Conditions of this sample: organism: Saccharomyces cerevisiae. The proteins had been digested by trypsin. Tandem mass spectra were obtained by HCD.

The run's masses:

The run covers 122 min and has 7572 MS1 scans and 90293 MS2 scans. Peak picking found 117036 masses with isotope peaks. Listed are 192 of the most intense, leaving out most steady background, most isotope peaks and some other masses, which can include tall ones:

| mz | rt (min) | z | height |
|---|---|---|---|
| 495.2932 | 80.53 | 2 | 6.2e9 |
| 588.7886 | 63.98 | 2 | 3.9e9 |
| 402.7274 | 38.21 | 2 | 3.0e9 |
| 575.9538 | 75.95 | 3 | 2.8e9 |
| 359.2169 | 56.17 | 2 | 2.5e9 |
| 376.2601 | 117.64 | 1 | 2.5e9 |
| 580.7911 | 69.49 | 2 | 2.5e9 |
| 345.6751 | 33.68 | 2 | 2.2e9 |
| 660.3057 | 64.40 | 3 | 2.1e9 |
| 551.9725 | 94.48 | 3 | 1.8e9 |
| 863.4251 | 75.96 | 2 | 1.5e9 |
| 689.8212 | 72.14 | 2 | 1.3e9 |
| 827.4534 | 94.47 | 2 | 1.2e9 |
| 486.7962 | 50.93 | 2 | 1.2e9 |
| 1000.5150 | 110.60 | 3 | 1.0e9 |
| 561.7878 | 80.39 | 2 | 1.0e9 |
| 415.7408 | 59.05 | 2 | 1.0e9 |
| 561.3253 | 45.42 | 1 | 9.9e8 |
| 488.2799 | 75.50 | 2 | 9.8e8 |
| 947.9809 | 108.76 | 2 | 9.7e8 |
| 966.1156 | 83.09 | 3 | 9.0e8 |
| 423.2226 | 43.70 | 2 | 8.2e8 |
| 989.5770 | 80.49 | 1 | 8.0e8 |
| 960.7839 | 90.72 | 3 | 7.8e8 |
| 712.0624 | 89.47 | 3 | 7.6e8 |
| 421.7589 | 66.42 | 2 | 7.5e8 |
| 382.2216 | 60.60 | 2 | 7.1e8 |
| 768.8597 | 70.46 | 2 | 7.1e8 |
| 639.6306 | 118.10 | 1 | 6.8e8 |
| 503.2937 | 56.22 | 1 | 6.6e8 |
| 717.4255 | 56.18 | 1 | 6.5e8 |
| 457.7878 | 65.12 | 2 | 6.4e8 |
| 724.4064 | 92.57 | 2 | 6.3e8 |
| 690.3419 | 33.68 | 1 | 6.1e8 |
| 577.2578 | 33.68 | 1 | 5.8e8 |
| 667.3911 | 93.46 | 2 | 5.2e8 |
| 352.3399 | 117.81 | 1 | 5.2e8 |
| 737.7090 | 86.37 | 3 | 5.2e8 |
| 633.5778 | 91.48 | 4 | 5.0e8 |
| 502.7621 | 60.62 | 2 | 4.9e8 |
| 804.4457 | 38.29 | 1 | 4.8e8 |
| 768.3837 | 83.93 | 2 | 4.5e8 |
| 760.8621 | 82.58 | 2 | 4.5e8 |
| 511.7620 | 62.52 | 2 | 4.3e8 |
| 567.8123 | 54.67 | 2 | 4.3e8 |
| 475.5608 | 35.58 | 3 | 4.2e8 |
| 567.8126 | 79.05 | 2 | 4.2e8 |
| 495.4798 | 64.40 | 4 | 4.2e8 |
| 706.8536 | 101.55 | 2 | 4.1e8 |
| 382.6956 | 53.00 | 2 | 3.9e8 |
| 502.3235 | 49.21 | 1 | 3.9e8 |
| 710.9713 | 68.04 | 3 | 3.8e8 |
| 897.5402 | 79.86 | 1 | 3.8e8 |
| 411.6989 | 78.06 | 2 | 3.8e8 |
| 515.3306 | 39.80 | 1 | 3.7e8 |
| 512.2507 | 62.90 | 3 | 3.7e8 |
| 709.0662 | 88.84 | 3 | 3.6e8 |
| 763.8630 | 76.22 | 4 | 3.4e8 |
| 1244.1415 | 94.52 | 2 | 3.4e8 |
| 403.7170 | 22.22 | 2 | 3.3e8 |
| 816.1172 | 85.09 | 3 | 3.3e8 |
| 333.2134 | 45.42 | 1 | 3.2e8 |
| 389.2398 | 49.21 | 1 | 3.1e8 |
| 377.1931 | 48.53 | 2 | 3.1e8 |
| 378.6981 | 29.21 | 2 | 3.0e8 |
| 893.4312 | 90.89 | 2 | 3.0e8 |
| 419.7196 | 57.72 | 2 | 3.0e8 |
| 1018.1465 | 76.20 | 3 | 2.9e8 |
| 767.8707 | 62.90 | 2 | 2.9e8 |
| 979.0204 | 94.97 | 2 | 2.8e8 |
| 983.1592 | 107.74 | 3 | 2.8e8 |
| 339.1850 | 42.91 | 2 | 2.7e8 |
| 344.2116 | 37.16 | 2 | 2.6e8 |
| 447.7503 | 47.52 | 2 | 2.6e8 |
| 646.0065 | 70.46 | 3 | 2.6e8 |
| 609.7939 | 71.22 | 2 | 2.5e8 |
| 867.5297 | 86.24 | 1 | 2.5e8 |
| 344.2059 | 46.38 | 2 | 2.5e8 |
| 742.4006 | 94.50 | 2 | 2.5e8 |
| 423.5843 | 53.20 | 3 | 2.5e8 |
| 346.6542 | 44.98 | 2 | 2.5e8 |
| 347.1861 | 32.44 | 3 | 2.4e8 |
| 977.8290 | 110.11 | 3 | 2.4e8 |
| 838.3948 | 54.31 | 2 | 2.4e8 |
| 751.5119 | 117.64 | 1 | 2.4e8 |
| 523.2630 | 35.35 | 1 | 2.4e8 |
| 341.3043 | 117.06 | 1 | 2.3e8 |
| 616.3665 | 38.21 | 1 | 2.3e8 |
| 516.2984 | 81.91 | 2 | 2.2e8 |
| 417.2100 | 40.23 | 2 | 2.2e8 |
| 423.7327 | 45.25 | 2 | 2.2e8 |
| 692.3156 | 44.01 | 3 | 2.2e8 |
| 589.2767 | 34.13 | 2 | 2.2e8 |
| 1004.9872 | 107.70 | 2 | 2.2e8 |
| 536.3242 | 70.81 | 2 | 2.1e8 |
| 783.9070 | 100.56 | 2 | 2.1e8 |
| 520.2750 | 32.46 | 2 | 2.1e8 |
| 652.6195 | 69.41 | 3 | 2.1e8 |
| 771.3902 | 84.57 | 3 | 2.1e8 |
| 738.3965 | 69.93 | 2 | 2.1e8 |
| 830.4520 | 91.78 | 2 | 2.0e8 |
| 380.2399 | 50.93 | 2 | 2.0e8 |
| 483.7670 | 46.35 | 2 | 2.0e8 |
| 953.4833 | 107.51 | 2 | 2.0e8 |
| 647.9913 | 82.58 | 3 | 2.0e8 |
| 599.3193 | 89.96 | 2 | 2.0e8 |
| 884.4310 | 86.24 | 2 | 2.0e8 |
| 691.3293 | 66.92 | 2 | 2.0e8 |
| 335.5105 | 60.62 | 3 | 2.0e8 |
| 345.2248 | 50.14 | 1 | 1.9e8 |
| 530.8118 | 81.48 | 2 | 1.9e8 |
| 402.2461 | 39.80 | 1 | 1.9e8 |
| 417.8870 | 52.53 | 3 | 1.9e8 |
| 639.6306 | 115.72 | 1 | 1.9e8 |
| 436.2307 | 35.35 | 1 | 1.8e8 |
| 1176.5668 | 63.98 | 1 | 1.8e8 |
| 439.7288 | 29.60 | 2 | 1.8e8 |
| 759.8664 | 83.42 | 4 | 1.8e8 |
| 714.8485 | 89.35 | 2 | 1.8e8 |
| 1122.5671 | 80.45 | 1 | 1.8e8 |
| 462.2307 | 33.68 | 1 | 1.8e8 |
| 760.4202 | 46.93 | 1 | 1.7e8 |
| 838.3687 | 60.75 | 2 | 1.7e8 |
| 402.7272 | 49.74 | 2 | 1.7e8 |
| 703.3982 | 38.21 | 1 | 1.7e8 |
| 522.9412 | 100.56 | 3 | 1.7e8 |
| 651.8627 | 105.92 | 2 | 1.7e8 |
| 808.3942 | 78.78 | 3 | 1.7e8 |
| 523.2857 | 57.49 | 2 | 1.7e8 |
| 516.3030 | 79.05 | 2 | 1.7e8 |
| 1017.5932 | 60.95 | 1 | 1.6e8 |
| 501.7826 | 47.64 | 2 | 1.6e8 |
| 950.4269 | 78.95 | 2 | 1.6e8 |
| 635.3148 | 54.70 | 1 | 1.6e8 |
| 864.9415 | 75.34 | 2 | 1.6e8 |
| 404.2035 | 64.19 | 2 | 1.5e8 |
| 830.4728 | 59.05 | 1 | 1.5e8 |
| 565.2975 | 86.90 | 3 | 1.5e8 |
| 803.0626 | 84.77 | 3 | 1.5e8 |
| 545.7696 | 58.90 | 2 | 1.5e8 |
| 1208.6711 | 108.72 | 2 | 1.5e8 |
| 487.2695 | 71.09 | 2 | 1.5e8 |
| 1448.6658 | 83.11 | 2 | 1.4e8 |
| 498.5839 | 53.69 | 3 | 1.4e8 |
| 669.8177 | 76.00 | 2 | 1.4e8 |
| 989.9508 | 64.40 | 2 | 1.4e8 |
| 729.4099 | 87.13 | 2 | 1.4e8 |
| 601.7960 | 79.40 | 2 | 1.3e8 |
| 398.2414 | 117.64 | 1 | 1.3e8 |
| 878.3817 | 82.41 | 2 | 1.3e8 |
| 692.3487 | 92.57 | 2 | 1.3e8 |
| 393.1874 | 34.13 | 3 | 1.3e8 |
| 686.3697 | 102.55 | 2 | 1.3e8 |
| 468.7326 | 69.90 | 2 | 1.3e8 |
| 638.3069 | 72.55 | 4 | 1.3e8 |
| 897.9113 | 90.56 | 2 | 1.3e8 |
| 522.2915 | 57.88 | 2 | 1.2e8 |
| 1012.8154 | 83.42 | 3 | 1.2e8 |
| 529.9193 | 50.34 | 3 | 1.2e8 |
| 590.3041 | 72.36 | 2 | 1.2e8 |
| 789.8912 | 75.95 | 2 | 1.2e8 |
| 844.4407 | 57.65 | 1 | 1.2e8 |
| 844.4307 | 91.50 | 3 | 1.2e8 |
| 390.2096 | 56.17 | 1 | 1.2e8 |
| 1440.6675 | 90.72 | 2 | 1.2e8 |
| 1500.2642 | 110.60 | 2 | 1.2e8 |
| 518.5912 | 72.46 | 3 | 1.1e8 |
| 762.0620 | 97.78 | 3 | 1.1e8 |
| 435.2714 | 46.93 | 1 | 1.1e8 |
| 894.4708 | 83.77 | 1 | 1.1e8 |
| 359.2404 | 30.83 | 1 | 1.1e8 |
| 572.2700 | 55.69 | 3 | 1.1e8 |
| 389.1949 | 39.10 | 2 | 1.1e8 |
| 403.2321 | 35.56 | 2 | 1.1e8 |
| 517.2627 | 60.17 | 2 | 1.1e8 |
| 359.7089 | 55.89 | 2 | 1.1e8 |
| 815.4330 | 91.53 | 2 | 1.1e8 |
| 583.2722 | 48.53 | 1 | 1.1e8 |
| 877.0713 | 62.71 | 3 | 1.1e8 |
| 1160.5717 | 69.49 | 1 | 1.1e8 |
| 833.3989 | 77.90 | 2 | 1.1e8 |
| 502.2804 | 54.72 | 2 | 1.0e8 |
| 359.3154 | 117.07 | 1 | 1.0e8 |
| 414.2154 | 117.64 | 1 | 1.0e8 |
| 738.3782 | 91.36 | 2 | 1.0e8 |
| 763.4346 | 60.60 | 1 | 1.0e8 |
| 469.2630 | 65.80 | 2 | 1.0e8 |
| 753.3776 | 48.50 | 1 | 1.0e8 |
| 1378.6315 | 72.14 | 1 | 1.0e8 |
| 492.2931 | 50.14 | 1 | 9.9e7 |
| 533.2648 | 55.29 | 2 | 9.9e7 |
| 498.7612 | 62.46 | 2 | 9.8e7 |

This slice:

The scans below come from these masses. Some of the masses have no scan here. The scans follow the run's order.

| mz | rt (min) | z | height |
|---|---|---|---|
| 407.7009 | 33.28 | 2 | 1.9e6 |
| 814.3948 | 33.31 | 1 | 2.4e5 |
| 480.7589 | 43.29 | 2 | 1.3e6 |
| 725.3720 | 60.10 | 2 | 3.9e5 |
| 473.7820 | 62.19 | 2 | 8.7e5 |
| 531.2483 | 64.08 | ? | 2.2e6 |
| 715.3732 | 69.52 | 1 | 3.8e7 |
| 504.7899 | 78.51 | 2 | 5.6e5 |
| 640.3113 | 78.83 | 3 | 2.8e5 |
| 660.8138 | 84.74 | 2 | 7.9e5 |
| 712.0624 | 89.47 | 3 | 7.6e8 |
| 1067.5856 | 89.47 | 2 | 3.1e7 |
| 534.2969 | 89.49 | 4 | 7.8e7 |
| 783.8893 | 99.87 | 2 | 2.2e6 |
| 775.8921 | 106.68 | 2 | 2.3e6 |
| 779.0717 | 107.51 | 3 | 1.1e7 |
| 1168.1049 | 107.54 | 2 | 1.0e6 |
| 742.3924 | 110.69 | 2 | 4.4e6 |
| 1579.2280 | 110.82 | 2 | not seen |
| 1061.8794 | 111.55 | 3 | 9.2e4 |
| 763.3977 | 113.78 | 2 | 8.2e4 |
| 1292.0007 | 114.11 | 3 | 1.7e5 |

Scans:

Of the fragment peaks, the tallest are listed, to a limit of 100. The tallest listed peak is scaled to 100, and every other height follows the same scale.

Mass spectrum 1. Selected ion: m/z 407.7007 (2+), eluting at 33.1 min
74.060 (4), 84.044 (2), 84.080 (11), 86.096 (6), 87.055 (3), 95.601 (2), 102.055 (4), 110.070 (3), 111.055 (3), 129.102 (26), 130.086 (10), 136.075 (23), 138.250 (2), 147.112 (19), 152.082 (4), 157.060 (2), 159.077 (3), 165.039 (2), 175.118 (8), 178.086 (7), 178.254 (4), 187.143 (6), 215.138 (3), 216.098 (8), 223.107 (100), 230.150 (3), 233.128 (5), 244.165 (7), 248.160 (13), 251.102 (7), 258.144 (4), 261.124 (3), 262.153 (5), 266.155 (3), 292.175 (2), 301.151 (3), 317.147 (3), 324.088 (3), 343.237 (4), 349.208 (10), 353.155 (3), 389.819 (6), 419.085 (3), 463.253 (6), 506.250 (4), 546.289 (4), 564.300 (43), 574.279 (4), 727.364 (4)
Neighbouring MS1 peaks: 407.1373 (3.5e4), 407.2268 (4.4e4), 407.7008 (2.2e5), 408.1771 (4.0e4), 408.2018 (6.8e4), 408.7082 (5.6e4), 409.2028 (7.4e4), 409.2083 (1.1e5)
Best match: SYTNTTK
Estimated confidence: almost certain
Other contenders: none found
Assignments: {"immonium T": 74.060, "immonium K-NH3": 84.080, "immonium N": 87.055, "y1-H2O": 129.102, "y1-NH3": 130.086, "immonium Y": 136.075, "y1": 147.112, "TN internal": 216.098, "a2": 223.107, "y2-H2O": 230.150, "y2": 248.160, "b2": 251.102, "TNT internal": 317.147, "y3": 349.208, "y4": 463.253, "y5-H2O": 546.289, "y5": 564.300, "y6": 727.364}

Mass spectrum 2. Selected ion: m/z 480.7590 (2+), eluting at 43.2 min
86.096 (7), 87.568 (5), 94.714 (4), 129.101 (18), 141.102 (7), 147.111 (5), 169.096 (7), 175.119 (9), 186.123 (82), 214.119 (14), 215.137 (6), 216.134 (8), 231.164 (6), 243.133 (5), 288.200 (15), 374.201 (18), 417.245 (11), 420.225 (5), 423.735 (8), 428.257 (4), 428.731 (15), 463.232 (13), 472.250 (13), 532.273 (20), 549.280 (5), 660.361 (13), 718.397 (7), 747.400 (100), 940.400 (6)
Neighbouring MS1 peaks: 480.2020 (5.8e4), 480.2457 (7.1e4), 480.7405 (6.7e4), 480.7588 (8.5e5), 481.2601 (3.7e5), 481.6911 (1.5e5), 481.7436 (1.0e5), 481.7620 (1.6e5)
Best match: NVSKDELR
Estimated confidence: almost certain
Other contenders: none found
Assignments: {"immonium L/I": 86.096, "y1": 175.119, "a2": 186.123, "b2": 214.119, "EL-CO internal": 215.137, "SK internal": 216.134, "EL internal": 243.133, "y2": 288.200, "y6²⁺": 374.201, "y3": 417.245, "y7²⁺": 423.735, "prec-NH3²⁺": 472.250, "y4": 532.273, "y5": 660.361, "y6": 747.400}

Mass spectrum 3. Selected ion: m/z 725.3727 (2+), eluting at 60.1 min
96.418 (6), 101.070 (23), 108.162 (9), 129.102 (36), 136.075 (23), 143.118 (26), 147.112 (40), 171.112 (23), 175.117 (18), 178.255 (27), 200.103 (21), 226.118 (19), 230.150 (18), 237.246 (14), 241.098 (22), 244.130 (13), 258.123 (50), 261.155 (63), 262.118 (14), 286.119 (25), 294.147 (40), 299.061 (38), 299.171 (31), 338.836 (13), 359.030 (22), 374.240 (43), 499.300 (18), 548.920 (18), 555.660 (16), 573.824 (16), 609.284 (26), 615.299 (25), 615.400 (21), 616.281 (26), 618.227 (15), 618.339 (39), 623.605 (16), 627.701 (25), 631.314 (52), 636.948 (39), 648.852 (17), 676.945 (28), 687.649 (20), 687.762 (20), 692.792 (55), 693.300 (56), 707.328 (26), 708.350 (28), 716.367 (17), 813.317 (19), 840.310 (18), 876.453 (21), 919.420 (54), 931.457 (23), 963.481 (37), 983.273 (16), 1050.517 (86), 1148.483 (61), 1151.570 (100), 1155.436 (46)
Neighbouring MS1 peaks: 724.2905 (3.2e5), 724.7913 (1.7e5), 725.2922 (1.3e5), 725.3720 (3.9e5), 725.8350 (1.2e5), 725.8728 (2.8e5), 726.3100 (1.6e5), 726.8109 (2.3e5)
Best match: VAQTSSC[+71.0371]NTLLNK
Estimated confidence: highly likely
Other contenders: none found
Assignments: {"immonium Q": 101.070, "y1-H2O": 129.102, "a2": 143.118, "y1": 147.112, "b2": 171.112, "y2-NH3": 244.130, "y2": 261.155, "b3": 299.171, "y3": 374.240, "y11-H2O²⁺": 631.314, "prec-H2O²⁺": 716.367, "y7": 876.453, "y8": 963.481, "y9": 1050.517, "y10": 1151.570}

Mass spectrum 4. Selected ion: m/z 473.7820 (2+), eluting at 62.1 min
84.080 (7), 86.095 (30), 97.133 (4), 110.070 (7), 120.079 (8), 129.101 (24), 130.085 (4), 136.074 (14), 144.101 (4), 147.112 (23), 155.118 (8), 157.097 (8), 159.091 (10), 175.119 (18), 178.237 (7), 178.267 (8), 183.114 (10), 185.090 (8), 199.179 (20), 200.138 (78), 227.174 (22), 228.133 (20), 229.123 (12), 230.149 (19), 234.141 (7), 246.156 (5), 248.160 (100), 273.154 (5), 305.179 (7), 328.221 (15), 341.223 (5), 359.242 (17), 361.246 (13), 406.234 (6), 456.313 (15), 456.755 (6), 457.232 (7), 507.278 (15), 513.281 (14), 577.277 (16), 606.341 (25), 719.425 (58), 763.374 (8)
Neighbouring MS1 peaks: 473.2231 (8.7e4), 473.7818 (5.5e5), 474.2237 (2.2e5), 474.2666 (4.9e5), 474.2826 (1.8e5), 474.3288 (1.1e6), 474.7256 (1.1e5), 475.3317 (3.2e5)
Best match: NILVTTASK
Estimated confidence: almost certain
Other contenders: none found
Assignments: {"immonium K-NH3": 84.080, "immonium L/I": 86.095, "y1-H2O": 129.101, "y1-NH3": 130.085, "y1": 147.112, "a2": 200.138, "b2": 228.133, "y2": 234.141, "y3": 305.179, "b3": 341.223, "y4": 406.234, "y5": 507.278, "y6": 606.341, "y7": 719.425}

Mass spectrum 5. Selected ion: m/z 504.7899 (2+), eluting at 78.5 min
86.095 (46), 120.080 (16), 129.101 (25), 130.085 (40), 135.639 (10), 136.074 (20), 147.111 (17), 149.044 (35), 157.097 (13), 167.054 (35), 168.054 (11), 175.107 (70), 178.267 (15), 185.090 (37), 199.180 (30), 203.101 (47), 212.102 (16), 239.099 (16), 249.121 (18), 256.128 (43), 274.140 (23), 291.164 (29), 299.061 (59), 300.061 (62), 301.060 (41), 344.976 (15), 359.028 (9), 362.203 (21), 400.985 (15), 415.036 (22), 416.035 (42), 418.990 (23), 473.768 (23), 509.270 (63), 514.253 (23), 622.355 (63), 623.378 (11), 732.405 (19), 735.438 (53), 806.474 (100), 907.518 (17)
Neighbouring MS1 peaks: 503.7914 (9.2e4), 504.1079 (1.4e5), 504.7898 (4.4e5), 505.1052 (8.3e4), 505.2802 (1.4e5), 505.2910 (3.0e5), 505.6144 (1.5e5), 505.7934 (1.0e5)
Best match: TTALIFASGK
Estimated confidence: almost certain
Other contenders: none found
Assignments: {"immonium L/I": 86.095, "immonium F": 120.080, "y1-H2O": 129.101, "y1-NH3": 130.085, "y1": 147.111, "a2": 175.107, "b2-H2O": 185.090, "b2": 203.101, "b3-H2O": 256.128, "b3": 274.140, "y3": 291.164, "y4": 362.203, "y5": 509.270, "y6": 622.355, "y7": 735.438, "y8": 806.474, "y9": 907.518}

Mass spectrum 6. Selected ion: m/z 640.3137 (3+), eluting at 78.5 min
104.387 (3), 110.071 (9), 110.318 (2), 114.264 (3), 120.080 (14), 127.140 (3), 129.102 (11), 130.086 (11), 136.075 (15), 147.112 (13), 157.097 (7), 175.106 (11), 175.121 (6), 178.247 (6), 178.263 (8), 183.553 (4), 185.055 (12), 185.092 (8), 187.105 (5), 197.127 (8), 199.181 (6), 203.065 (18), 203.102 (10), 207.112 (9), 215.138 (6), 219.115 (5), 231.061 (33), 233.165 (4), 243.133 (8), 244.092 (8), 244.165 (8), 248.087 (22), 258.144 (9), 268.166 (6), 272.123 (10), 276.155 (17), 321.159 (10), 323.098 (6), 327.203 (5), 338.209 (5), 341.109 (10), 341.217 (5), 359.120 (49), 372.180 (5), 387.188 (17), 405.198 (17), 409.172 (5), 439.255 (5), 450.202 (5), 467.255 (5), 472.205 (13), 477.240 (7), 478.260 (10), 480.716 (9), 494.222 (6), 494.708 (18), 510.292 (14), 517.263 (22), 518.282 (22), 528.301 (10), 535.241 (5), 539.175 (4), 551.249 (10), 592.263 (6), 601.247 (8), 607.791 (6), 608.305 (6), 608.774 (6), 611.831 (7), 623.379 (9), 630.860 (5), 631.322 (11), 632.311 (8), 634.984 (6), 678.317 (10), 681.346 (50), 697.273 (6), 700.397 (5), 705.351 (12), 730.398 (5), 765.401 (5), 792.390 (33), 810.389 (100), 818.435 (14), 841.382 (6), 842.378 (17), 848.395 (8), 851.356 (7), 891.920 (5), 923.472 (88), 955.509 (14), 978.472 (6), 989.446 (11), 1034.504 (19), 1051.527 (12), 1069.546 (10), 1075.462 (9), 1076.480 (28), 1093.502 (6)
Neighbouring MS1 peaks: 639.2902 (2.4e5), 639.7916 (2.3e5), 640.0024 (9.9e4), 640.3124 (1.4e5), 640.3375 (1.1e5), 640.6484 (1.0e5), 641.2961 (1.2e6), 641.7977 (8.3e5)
Best match: HSDDELPGHLLLDSGASR
Estimated confidence: highly likely
Other contenders: none found
Assignments: {"immonium H": 110.071, "y1": 175.121, "y5": 477.240, "b9²⁺": 494.708, "b10²⁺": 551.249, "y6": 592.263, "b11²⁺": 607.791, "y12²⁺": 611.831, "b6": 697.273, "y7": 705.351, "y8": 818.435, "b8": 851.356}

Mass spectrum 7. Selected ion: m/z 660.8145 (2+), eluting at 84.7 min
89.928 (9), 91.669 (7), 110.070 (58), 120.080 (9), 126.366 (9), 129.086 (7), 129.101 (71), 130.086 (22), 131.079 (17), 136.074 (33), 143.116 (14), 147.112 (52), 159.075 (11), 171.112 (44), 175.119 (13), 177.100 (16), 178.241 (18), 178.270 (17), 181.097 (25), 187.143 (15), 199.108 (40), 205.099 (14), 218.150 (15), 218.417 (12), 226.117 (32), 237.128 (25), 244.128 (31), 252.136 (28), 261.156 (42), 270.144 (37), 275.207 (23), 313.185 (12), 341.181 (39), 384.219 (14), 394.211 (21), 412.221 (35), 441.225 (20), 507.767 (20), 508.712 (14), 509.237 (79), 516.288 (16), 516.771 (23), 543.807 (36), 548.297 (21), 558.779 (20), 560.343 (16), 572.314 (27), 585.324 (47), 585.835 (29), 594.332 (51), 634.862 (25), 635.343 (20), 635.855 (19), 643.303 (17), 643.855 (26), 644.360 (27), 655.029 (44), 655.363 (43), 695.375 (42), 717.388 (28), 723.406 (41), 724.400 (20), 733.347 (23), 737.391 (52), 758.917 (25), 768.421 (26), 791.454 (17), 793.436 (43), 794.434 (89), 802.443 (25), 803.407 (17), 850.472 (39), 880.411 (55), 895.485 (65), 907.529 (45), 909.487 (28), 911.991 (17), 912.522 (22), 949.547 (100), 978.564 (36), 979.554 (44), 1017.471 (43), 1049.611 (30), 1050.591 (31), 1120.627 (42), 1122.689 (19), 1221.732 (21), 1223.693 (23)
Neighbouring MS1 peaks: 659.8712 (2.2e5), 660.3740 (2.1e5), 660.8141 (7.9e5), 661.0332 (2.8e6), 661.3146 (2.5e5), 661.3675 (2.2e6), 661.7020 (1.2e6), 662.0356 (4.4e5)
Best match: not identified

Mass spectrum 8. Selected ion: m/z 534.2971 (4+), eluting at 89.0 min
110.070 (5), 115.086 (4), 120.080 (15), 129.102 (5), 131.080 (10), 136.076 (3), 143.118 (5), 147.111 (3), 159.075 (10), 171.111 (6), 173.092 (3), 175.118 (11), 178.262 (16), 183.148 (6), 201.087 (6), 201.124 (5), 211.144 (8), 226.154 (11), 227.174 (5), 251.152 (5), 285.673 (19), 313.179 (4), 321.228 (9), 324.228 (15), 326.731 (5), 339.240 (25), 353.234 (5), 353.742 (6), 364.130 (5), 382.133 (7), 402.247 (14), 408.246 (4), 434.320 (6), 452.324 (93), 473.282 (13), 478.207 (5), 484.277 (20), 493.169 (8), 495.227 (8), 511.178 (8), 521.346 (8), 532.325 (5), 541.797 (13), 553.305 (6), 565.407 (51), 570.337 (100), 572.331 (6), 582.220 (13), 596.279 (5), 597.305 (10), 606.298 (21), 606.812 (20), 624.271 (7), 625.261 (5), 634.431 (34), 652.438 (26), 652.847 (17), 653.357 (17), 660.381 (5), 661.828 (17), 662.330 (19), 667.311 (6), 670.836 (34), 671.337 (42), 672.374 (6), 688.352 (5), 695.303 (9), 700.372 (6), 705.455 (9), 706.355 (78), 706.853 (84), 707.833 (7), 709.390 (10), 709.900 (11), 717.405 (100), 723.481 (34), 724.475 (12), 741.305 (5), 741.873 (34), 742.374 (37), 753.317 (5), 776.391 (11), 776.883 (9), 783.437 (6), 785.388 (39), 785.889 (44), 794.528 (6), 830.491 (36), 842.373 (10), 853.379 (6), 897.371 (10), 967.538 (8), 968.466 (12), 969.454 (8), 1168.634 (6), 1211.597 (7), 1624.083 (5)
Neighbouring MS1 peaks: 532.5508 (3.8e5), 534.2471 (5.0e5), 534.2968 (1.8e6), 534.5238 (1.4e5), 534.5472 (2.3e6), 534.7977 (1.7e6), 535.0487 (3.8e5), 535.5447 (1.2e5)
Best match: KPILISAAEEDHIFPANLR
Estimated confidence: almost certain
Other contenders: none found
Assignments: {"immonium H": 110.070, "immonium F": 120.080, "SA-CO internal": 131.080, "SA internal": 159.075, "AE-CO internal": 173.092, "y1": 175.118, "PI-CO internal": 183.148, "AE internal": 201.087, "IS internal": 201.124, "PI internal": 211.144, "b2": 226.154, "IL internal": 227.174, "HI internal": 251.152, "y5²⁺": 285.673, "b3-H2O": 321.228, "PIL internal": 324.228, "b3": 339.240, "b7-H2O²⁺": 353.234, "y3": 402.247, "b4": 452.324, "y4": 473.282, "y8²⁺": 484.277, "EEDH internal": 511.178, "y9²⁺": 541.797, "y5-NH3": 553.305, "b5": 565.407, "y5": 570.337, "y10-H2O²⁺": 597.305, "b6-H2O": 634.431, "b6": 652.438, "b12²⁺": 652.847, "y11-H2O²⁺": 661.828, "y11-NH3²⁺": 662.330, "y11²⁺": 670.836, "y11²⁺ 13C": 671.337, "y6-NH3": 700.372, "y12²⁺": 706.355, "y12²⁺ 13C": 706.853, "b13²⁺": 709.390, "y6": 717.405, "b7": 723.481, "y13²⁺": 741.873, "y13²⁺ 13C": 742.374, "y14-H2O²⁺": 776.391, "y14-NH3²⁺": 776.883, "y14²⁺": 785.388, "y14²⁺ 13C": 785.889, "y7": 830.491, "y8": 967.538}

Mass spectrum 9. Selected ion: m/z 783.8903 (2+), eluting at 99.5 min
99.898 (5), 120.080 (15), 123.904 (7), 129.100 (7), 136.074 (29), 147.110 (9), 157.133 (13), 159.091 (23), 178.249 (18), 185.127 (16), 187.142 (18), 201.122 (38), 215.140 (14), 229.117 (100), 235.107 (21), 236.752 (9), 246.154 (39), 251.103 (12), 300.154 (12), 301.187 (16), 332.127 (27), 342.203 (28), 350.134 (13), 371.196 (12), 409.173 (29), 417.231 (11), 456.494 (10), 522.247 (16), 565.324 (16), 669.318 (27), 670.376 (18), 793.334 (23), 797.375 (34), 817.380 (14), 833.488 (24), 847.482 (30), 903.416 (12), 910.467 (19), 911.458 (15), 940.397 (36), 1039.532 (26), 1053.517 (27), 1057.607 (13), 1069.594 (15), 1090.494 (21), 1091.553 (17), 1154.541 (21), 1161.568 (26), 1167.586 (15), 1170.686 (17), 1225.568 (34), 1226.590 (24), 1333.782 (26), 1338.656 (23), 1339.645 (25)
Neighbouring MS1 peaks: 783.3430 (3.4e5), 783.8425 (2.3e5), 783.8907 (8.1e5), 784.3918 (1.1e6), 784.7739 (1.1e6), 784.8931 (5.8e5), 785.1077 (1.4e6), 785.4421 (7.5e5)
Best match: VELADELQFIM[Oxidation]DK
Estimated confidence: almost certain
Other contenders: none found
Assignments: {"immonium F": 120.080, "y1-H2O": 129.100, "a2": 201.122, "b2": 229.117, "LAD internal": 300.154, "b3": 342.203, "y3": 409.173, "y5": 669.318, "y6": 797.375, "y7": 910.467, "y8": 1039.532, "y9": 1154.541, "y10-CH4SO": 1161.568, "y10": 1225.568, "y11": 1338.656}

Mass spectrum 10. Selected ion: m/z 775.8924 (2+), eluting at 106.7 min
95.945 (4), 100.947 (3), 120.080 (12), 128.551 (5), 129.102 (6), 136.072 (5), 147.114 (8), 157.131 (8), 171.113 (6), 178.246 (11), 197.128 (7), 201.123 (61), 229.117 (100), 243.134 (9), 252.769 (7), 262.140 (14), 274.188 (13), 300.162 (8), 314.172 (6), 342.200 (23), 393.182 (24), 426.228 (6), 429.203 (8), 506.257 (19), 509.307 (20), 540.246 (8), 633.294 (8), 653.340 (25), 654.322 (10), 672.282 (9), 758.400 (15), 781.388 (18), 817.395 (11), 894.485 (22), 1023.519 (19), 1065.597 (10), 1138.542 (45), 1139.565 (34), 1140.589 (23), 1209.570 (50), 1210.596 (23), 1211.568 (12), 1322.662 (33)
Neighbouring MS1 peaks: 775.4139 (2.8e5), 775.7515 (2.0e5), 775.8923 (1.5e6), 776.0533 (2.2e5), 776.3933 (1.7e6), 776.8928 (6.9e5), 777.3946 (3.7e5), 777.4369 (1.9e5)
Against scan 9, this peptide measures about 16.00 Da lighter. Recurring here: that scan's b2 and b3. Moved by the same mass: scan 9's y3 to 393.182, y6 to 781.388, y7 to 894.485, y8 to 1023.519, y9 to 1138.542.
Best match: VELADELQFIMDK
Estimated confidence: almost certain
Other contenders: none found
Assignments: {"immonium F": 120.080, "y1-H2O": 129.102, "y1": 147.114, "a2": 201.123, "b2": 229.117, "EL internal": 243.134, "y2": 262.140, "ELA internal": 314.172, "b3": 342.200, "y3": 393.182, "y4": 506.257, "y5": 653.340, "y6": 781.388, "y7": 894.485, "y8": 1023.519, "y9": 1138.542, "b10-H2O": 1140.589, "y10": 1209.570, "y11": 1322.662}

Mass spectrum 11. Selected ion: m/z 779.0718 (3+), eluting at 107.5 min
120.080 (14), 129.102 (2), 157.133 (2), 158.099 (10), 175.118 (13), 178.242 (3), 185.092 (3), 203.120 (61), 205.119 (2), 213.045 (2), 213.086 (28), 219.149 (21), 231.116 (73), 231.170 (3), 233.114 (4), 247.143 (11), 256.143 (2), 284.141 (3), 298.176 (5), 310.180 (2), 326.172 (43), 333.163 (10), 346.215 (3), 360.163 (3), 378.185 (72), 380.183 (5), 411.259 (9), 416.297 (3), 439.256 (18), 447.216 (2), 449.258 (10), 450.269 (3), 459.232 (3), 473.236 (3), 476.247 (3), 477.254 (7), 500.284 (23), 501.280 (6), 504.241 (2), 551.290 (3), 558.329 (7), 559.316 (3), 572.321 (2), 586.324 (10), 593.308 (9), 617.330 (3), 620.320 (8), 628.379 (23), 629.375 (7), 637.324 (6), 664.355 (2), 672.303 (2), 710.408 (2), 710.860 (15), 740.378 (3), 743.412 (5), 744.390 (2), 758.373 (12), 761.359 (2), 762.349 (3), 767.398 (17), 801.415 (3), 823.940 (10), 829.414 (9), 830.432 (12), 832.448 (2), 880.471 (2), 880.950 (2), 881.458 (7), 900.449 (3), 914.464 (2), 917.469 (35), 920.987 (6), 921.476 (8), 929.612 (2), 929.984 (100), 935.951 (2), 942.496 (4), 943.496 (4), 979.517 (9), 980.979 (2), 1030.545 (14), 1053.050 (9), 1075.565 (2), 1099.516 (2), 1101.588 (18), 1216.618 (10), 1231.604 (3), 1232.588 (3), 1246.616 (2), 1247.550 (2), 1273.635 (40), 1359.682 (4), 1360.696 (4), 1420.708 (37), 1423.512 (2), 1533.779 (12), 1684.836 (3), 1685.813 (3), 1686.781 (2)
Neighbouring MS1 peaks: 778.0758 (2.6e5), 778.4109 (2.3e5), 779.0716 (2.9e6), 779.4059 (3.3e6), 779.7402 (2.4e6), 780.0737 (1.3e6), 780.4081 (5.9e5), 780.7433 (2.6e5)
Best match: MVFVPDILFGDAISSDKPIDR
Estimated confidence: almost certain
Other contenders: none found
Assignments: {"immonium F": 120.080, "y1": 175.118, "PD-CO internal": 185.092, "a2": 203.120, "PD internal": 213.086, "VF-CO internal": 219.149, "b2": 231.116, "VF internal": 247.143, "PDI internal": 326.172, "VFV internal": 346.215, "b3": 378.185, "PDIL internal": 439.256, "a4": 449.258, "y8²⁺": 459.232, "b4": 477.254, "y4": 500.284, "y10²⁺": 551.290, "PDILF internal": 586.324, "y5": 628.379, "y12²⁺": 637.324, "y13²⁺": 710.860, "y6": 743.412, "y14²⁺": 767.398, "y15²⁺": 823.940, "y7": 830.432, "y16²⁺": 881.458, "y8-NH3": 900.449, "y8": 917.469, "y17-H2O²⁺": 920.987, "y17-NH3²⁺": 921.476, "y17²⁺": 929.984, "y18²⁺": 979.517, "y9": 1030.545, "y19²⁺": 1053.050, "y10": 1101.588, "y11": 1216.618, "y12": 1273.635, "y13": 1420.708, "y14": 1533.779}

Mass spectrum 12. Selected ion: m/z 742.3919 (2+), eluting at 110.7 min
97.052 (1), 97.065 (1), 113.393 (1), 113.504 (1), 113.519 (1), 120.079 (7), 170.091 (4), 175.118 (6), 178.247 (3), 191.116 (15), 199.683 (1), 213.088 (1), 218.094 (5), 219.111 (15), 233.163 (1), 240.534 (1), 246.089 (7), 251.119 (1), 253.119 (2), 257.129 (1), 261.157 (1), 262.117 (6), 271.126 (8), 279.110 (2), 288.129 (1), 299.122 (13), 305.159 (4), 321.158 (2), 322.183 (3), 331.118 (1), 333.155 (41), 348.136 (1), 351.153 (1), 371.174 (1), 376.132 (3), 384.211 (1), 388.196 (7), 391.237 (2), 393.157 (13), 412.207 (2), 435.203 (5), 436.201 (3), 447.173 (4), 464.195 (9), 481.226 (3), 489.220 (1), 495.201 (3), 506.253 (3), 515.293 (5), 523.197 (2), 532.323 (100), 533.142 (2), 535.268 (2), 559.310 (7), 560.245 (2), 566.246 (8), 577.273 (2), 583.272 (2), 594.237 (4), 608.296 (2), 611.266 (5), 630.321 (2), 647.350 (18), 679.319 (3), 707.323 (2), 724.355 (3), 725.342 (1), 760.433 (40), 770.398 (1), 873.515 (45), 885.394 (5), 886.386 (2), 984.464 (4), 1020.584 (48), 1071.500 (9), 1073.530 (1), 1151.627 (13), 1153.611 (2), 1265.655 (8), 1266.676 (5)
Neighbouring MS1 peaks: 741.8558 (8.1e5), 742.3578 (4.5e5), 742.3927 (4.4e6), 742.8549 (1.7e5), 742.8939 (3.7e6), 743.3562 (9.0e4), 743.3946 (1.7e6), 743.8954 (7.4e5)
Best match: AFNMFILDPIFR
Estimated confidence: almost certain
Other contenders: none found
Assignments: {"immonium F": 120.079, "y1": 175.118, "a2": 191.116, "DP internal": 213.088, "NM-CO internal": 218.094, "b2": 219.111, "FI-CO internal": 233.163, "NM internal": 246.089, "FI internal": 261.157, "FN internal": 262.117, "a3": 305.159, "y2": 322.183, "b3": 333.155, "FNM internal": 393.157, "a4": 436.201, "b4-NH3": 447.173, "b4": 464.195, "y4-NH3": 515.293, "y4": 532.323, "a5": 583.272, "b5-NH3": 594.237, "b5": 611.266, "y5-NH3": 630.321, "y5": 647.350, "b6-NH3": 707.323, "b6": 724.355, "y6": 760.433, "y7": 873.515, "y8": 1020.584, "y9": 1151.627, "y10": 1265.655}

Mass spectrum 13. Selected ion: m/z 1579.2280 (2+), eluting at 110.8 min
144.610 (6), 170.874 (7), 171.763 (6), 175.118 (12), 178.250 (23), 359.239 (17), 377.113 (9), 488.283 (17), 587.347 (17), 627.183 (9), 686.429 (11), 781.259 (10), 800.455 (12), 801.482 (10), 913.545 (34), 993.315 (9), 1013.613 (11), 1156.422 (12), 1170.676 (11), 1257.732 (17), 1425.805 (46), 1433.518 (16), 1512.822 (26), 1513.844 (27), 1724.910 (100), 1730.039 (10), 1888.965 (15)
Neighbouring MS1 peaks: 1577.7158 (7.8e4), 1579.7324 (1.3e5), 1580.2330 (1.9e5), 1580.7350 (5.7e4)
Best match: SC[+71.0371]DMGESFLDNYPDSPASSAVLNVVEALR
Estimated confidence: highly likely
Other contenders: none found
Assignments: {"y1": 175.118, "y3": 359.239, "b3": 377.113, "y4": 488.283, "y5": 587.347, "y6": 686.429, "b7": 781.259, "y7": 800.455, "y8": 913.545, "b10": 1156.422, "y11": 1170.676, "y12": 1257.732, "y14": 1425.805, "b12": 1433.518, "y15": 1512.822, "y17": 1724.910}

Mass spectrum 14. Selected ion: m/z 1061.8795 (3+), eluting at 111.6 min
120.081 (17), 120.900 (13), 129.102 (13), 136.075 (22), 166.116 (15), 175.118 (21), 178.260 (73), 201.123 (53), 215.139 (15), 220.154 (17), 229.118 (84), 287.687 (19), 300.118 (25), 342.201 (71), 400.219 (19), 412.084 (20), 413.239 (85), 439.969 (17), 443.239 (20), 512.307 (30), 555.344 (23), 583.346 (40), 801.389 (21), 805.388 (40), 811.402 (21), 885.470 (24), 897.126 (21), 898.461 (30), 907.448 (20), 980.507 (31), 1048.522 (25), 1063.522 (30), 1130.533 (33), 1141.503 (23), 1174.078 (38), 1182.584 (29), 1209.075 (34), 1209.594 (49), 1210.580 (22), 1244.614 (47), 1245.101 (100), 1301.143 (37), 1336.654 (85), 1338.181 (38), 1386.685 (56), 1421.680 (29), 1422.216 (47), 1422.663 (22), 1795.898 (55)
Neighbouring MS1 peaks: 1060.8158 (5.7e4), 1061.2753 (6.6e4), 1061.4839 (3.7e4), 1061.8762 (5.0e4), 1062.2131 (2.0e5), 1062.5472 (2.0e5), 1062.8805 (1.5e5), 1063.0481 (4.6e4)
Best match: DLLAVAIAASYHYPEIEDLVDRIENPEK
Estimated confidence: highly likely
Other contenders: none found
Assignments: {"y1-H2O": 129.102, "immonium Y": 136.075, "a2": 201.123, "b2": 229.118, "b3": 342.201, "b4": 413.239, "y7²⁺": 443.239, "b5": 512.307, "b6": 583.346, "y7": 885.470, "y15²⁺": 898.461, "y17²⁺": 1048.522, "y20²⁺": 1209.075, "y21²⁺": 1244.614, "y22²⁺": 1301.143, "y23²⁺": 1336.654, "y15": 1795.898}

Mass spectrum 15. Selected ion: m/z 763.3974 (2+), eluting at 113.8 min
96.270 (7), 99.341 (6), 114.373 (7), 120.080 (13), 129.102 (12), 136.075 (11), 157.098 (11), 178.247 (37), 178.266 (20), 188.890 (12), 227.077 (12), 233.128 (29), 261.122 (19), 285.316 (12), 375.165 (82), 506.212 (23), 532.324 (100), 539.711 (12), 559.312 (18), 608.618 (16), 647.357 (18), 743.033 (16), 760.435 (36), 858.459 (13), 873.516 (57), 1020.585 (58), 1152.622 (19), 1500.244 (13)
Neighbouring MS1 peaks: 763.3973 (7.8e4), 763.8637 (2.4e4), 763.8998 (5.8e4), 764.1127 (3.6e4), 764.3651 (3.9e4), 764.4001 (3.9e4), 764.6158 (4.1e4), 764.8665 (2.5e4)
Compared with scan 12, this peptide measures about 42.01 Da heavier. Recurring here: that scan's y4, y5, y6, y7 and y8. Shifted by that mass: scan 12's b2 to 261.122, b3 to 375.165, b4 to 506.212.
Best match: [Acetyl]-AFNMFILDPIFR
Estimated confidence: highly likely
Other contenders: none found
Assignments: {"immonium F": 120.080, "a2": 233.128, "b2": 261.122, "b3": 375.165, "b4": 506.212, "y4": 532.324, "y5": 647.357, "y6": 760.435, "y7": 873.516, "y8": 1020.585}

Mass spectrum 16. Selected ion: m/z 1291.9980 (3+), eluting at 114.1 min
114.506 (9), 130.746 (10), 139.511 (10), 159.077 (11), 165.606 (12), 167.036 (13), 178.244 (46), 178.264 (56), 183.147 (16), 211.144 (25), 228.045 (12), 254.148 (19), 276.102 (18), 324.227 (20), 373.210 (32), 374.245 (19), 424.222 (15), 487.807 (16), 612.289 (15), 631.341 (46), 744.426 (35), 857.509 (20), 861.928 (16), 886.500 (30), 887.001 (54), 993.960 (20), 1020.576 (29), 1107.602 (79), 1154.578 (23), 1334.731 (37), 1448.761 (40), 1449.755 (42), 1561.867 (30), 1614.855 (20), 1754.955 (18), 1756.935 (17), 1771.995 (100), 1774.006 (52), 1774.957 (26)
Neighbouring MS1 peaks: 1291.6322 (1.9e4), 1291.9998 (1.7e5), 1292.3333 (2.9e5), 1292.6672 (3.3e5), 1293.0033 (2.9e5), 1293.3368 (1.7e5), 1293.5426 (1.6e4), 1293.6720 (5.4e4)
Best match: ASLTC[+71.0371]TSTTEAEIHAISESVPLLNNLSYLIQELNK
Estimated confidence: highly likely
Other contenders: none found
Assignments: {"b2": 159.077, "PL internal": 211.144, "b3-H2O": 254.148, "TC[+71.0371] internal": 276.102, "PLL internal": 324.227, "b4": 373.210, "y3": 374.245, "y5": 631.341, "y6": 744.426, "y7": 857.509, "y15²⁺": 886.500, "y15²⁺ 13C": 887.001, "y8": 1020.576, "y9": 1107.602, "y11": 1334.731, "y12": 1448.761, "y12 13C": 1449.755, "y13": 1561.867, "y15-NH3": 1754.955, "y15": 1771.995}

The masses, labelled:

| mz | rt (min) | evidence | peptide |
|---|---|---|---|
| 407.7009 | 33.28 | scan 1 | SYTNTTK |
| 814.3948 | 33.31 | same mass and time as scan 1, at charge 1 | SYTNTTK |
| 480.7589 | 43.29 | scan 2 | NVSKDELR |
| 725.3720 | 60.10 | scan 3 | VAQTSSC[+71.0371]NTLLNK |
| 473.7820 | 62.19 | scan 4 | NILVTTASK |
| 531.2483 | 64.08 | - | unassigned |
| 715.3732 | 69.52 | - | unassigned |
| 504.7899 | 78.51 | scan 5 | TTALIFASGK |
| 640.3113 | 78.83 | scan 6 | HSDDELPGHLLLDSGASR |
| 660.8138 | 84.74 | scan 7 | unassigned |
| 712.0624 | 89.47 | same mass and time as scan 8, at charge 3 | KPILISAAEEDHIFPANLR |
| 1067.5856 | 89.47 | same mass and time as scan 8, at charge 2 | KPILISAAEEDHIFPANLR |
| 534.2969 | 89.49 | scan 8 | KPILISAAEEDHIFPANLR |
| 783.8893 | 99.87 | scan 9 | VELADELQFIM[Oxidation]DK |
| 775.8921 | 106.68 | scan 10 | VELADELQFIMDK |
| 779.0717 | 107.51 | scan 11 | MVFVPDILFGDAISSDKPIDR |
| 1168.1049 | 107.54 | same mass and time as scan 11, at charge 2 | MVFVPDILFGDAISSDKPIDR |
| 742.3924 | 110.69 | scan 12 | AFNMFILDPIFR |
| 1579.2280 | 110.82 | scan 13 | SC[+71.0371]DMGESFLDNYPDSPASSAVLNVVEALR |
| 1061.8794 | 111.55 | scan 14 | DLLAVAIAASYHYPEIEDLVDRIENPEK |
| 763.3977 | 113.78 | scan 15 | [Acetyl]-AFNMFILDPIFR |
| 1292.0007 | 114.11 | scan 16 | ASLTC[+71.0371]TSTTEAEIHAISESVPLLNNLSYLIQELNK |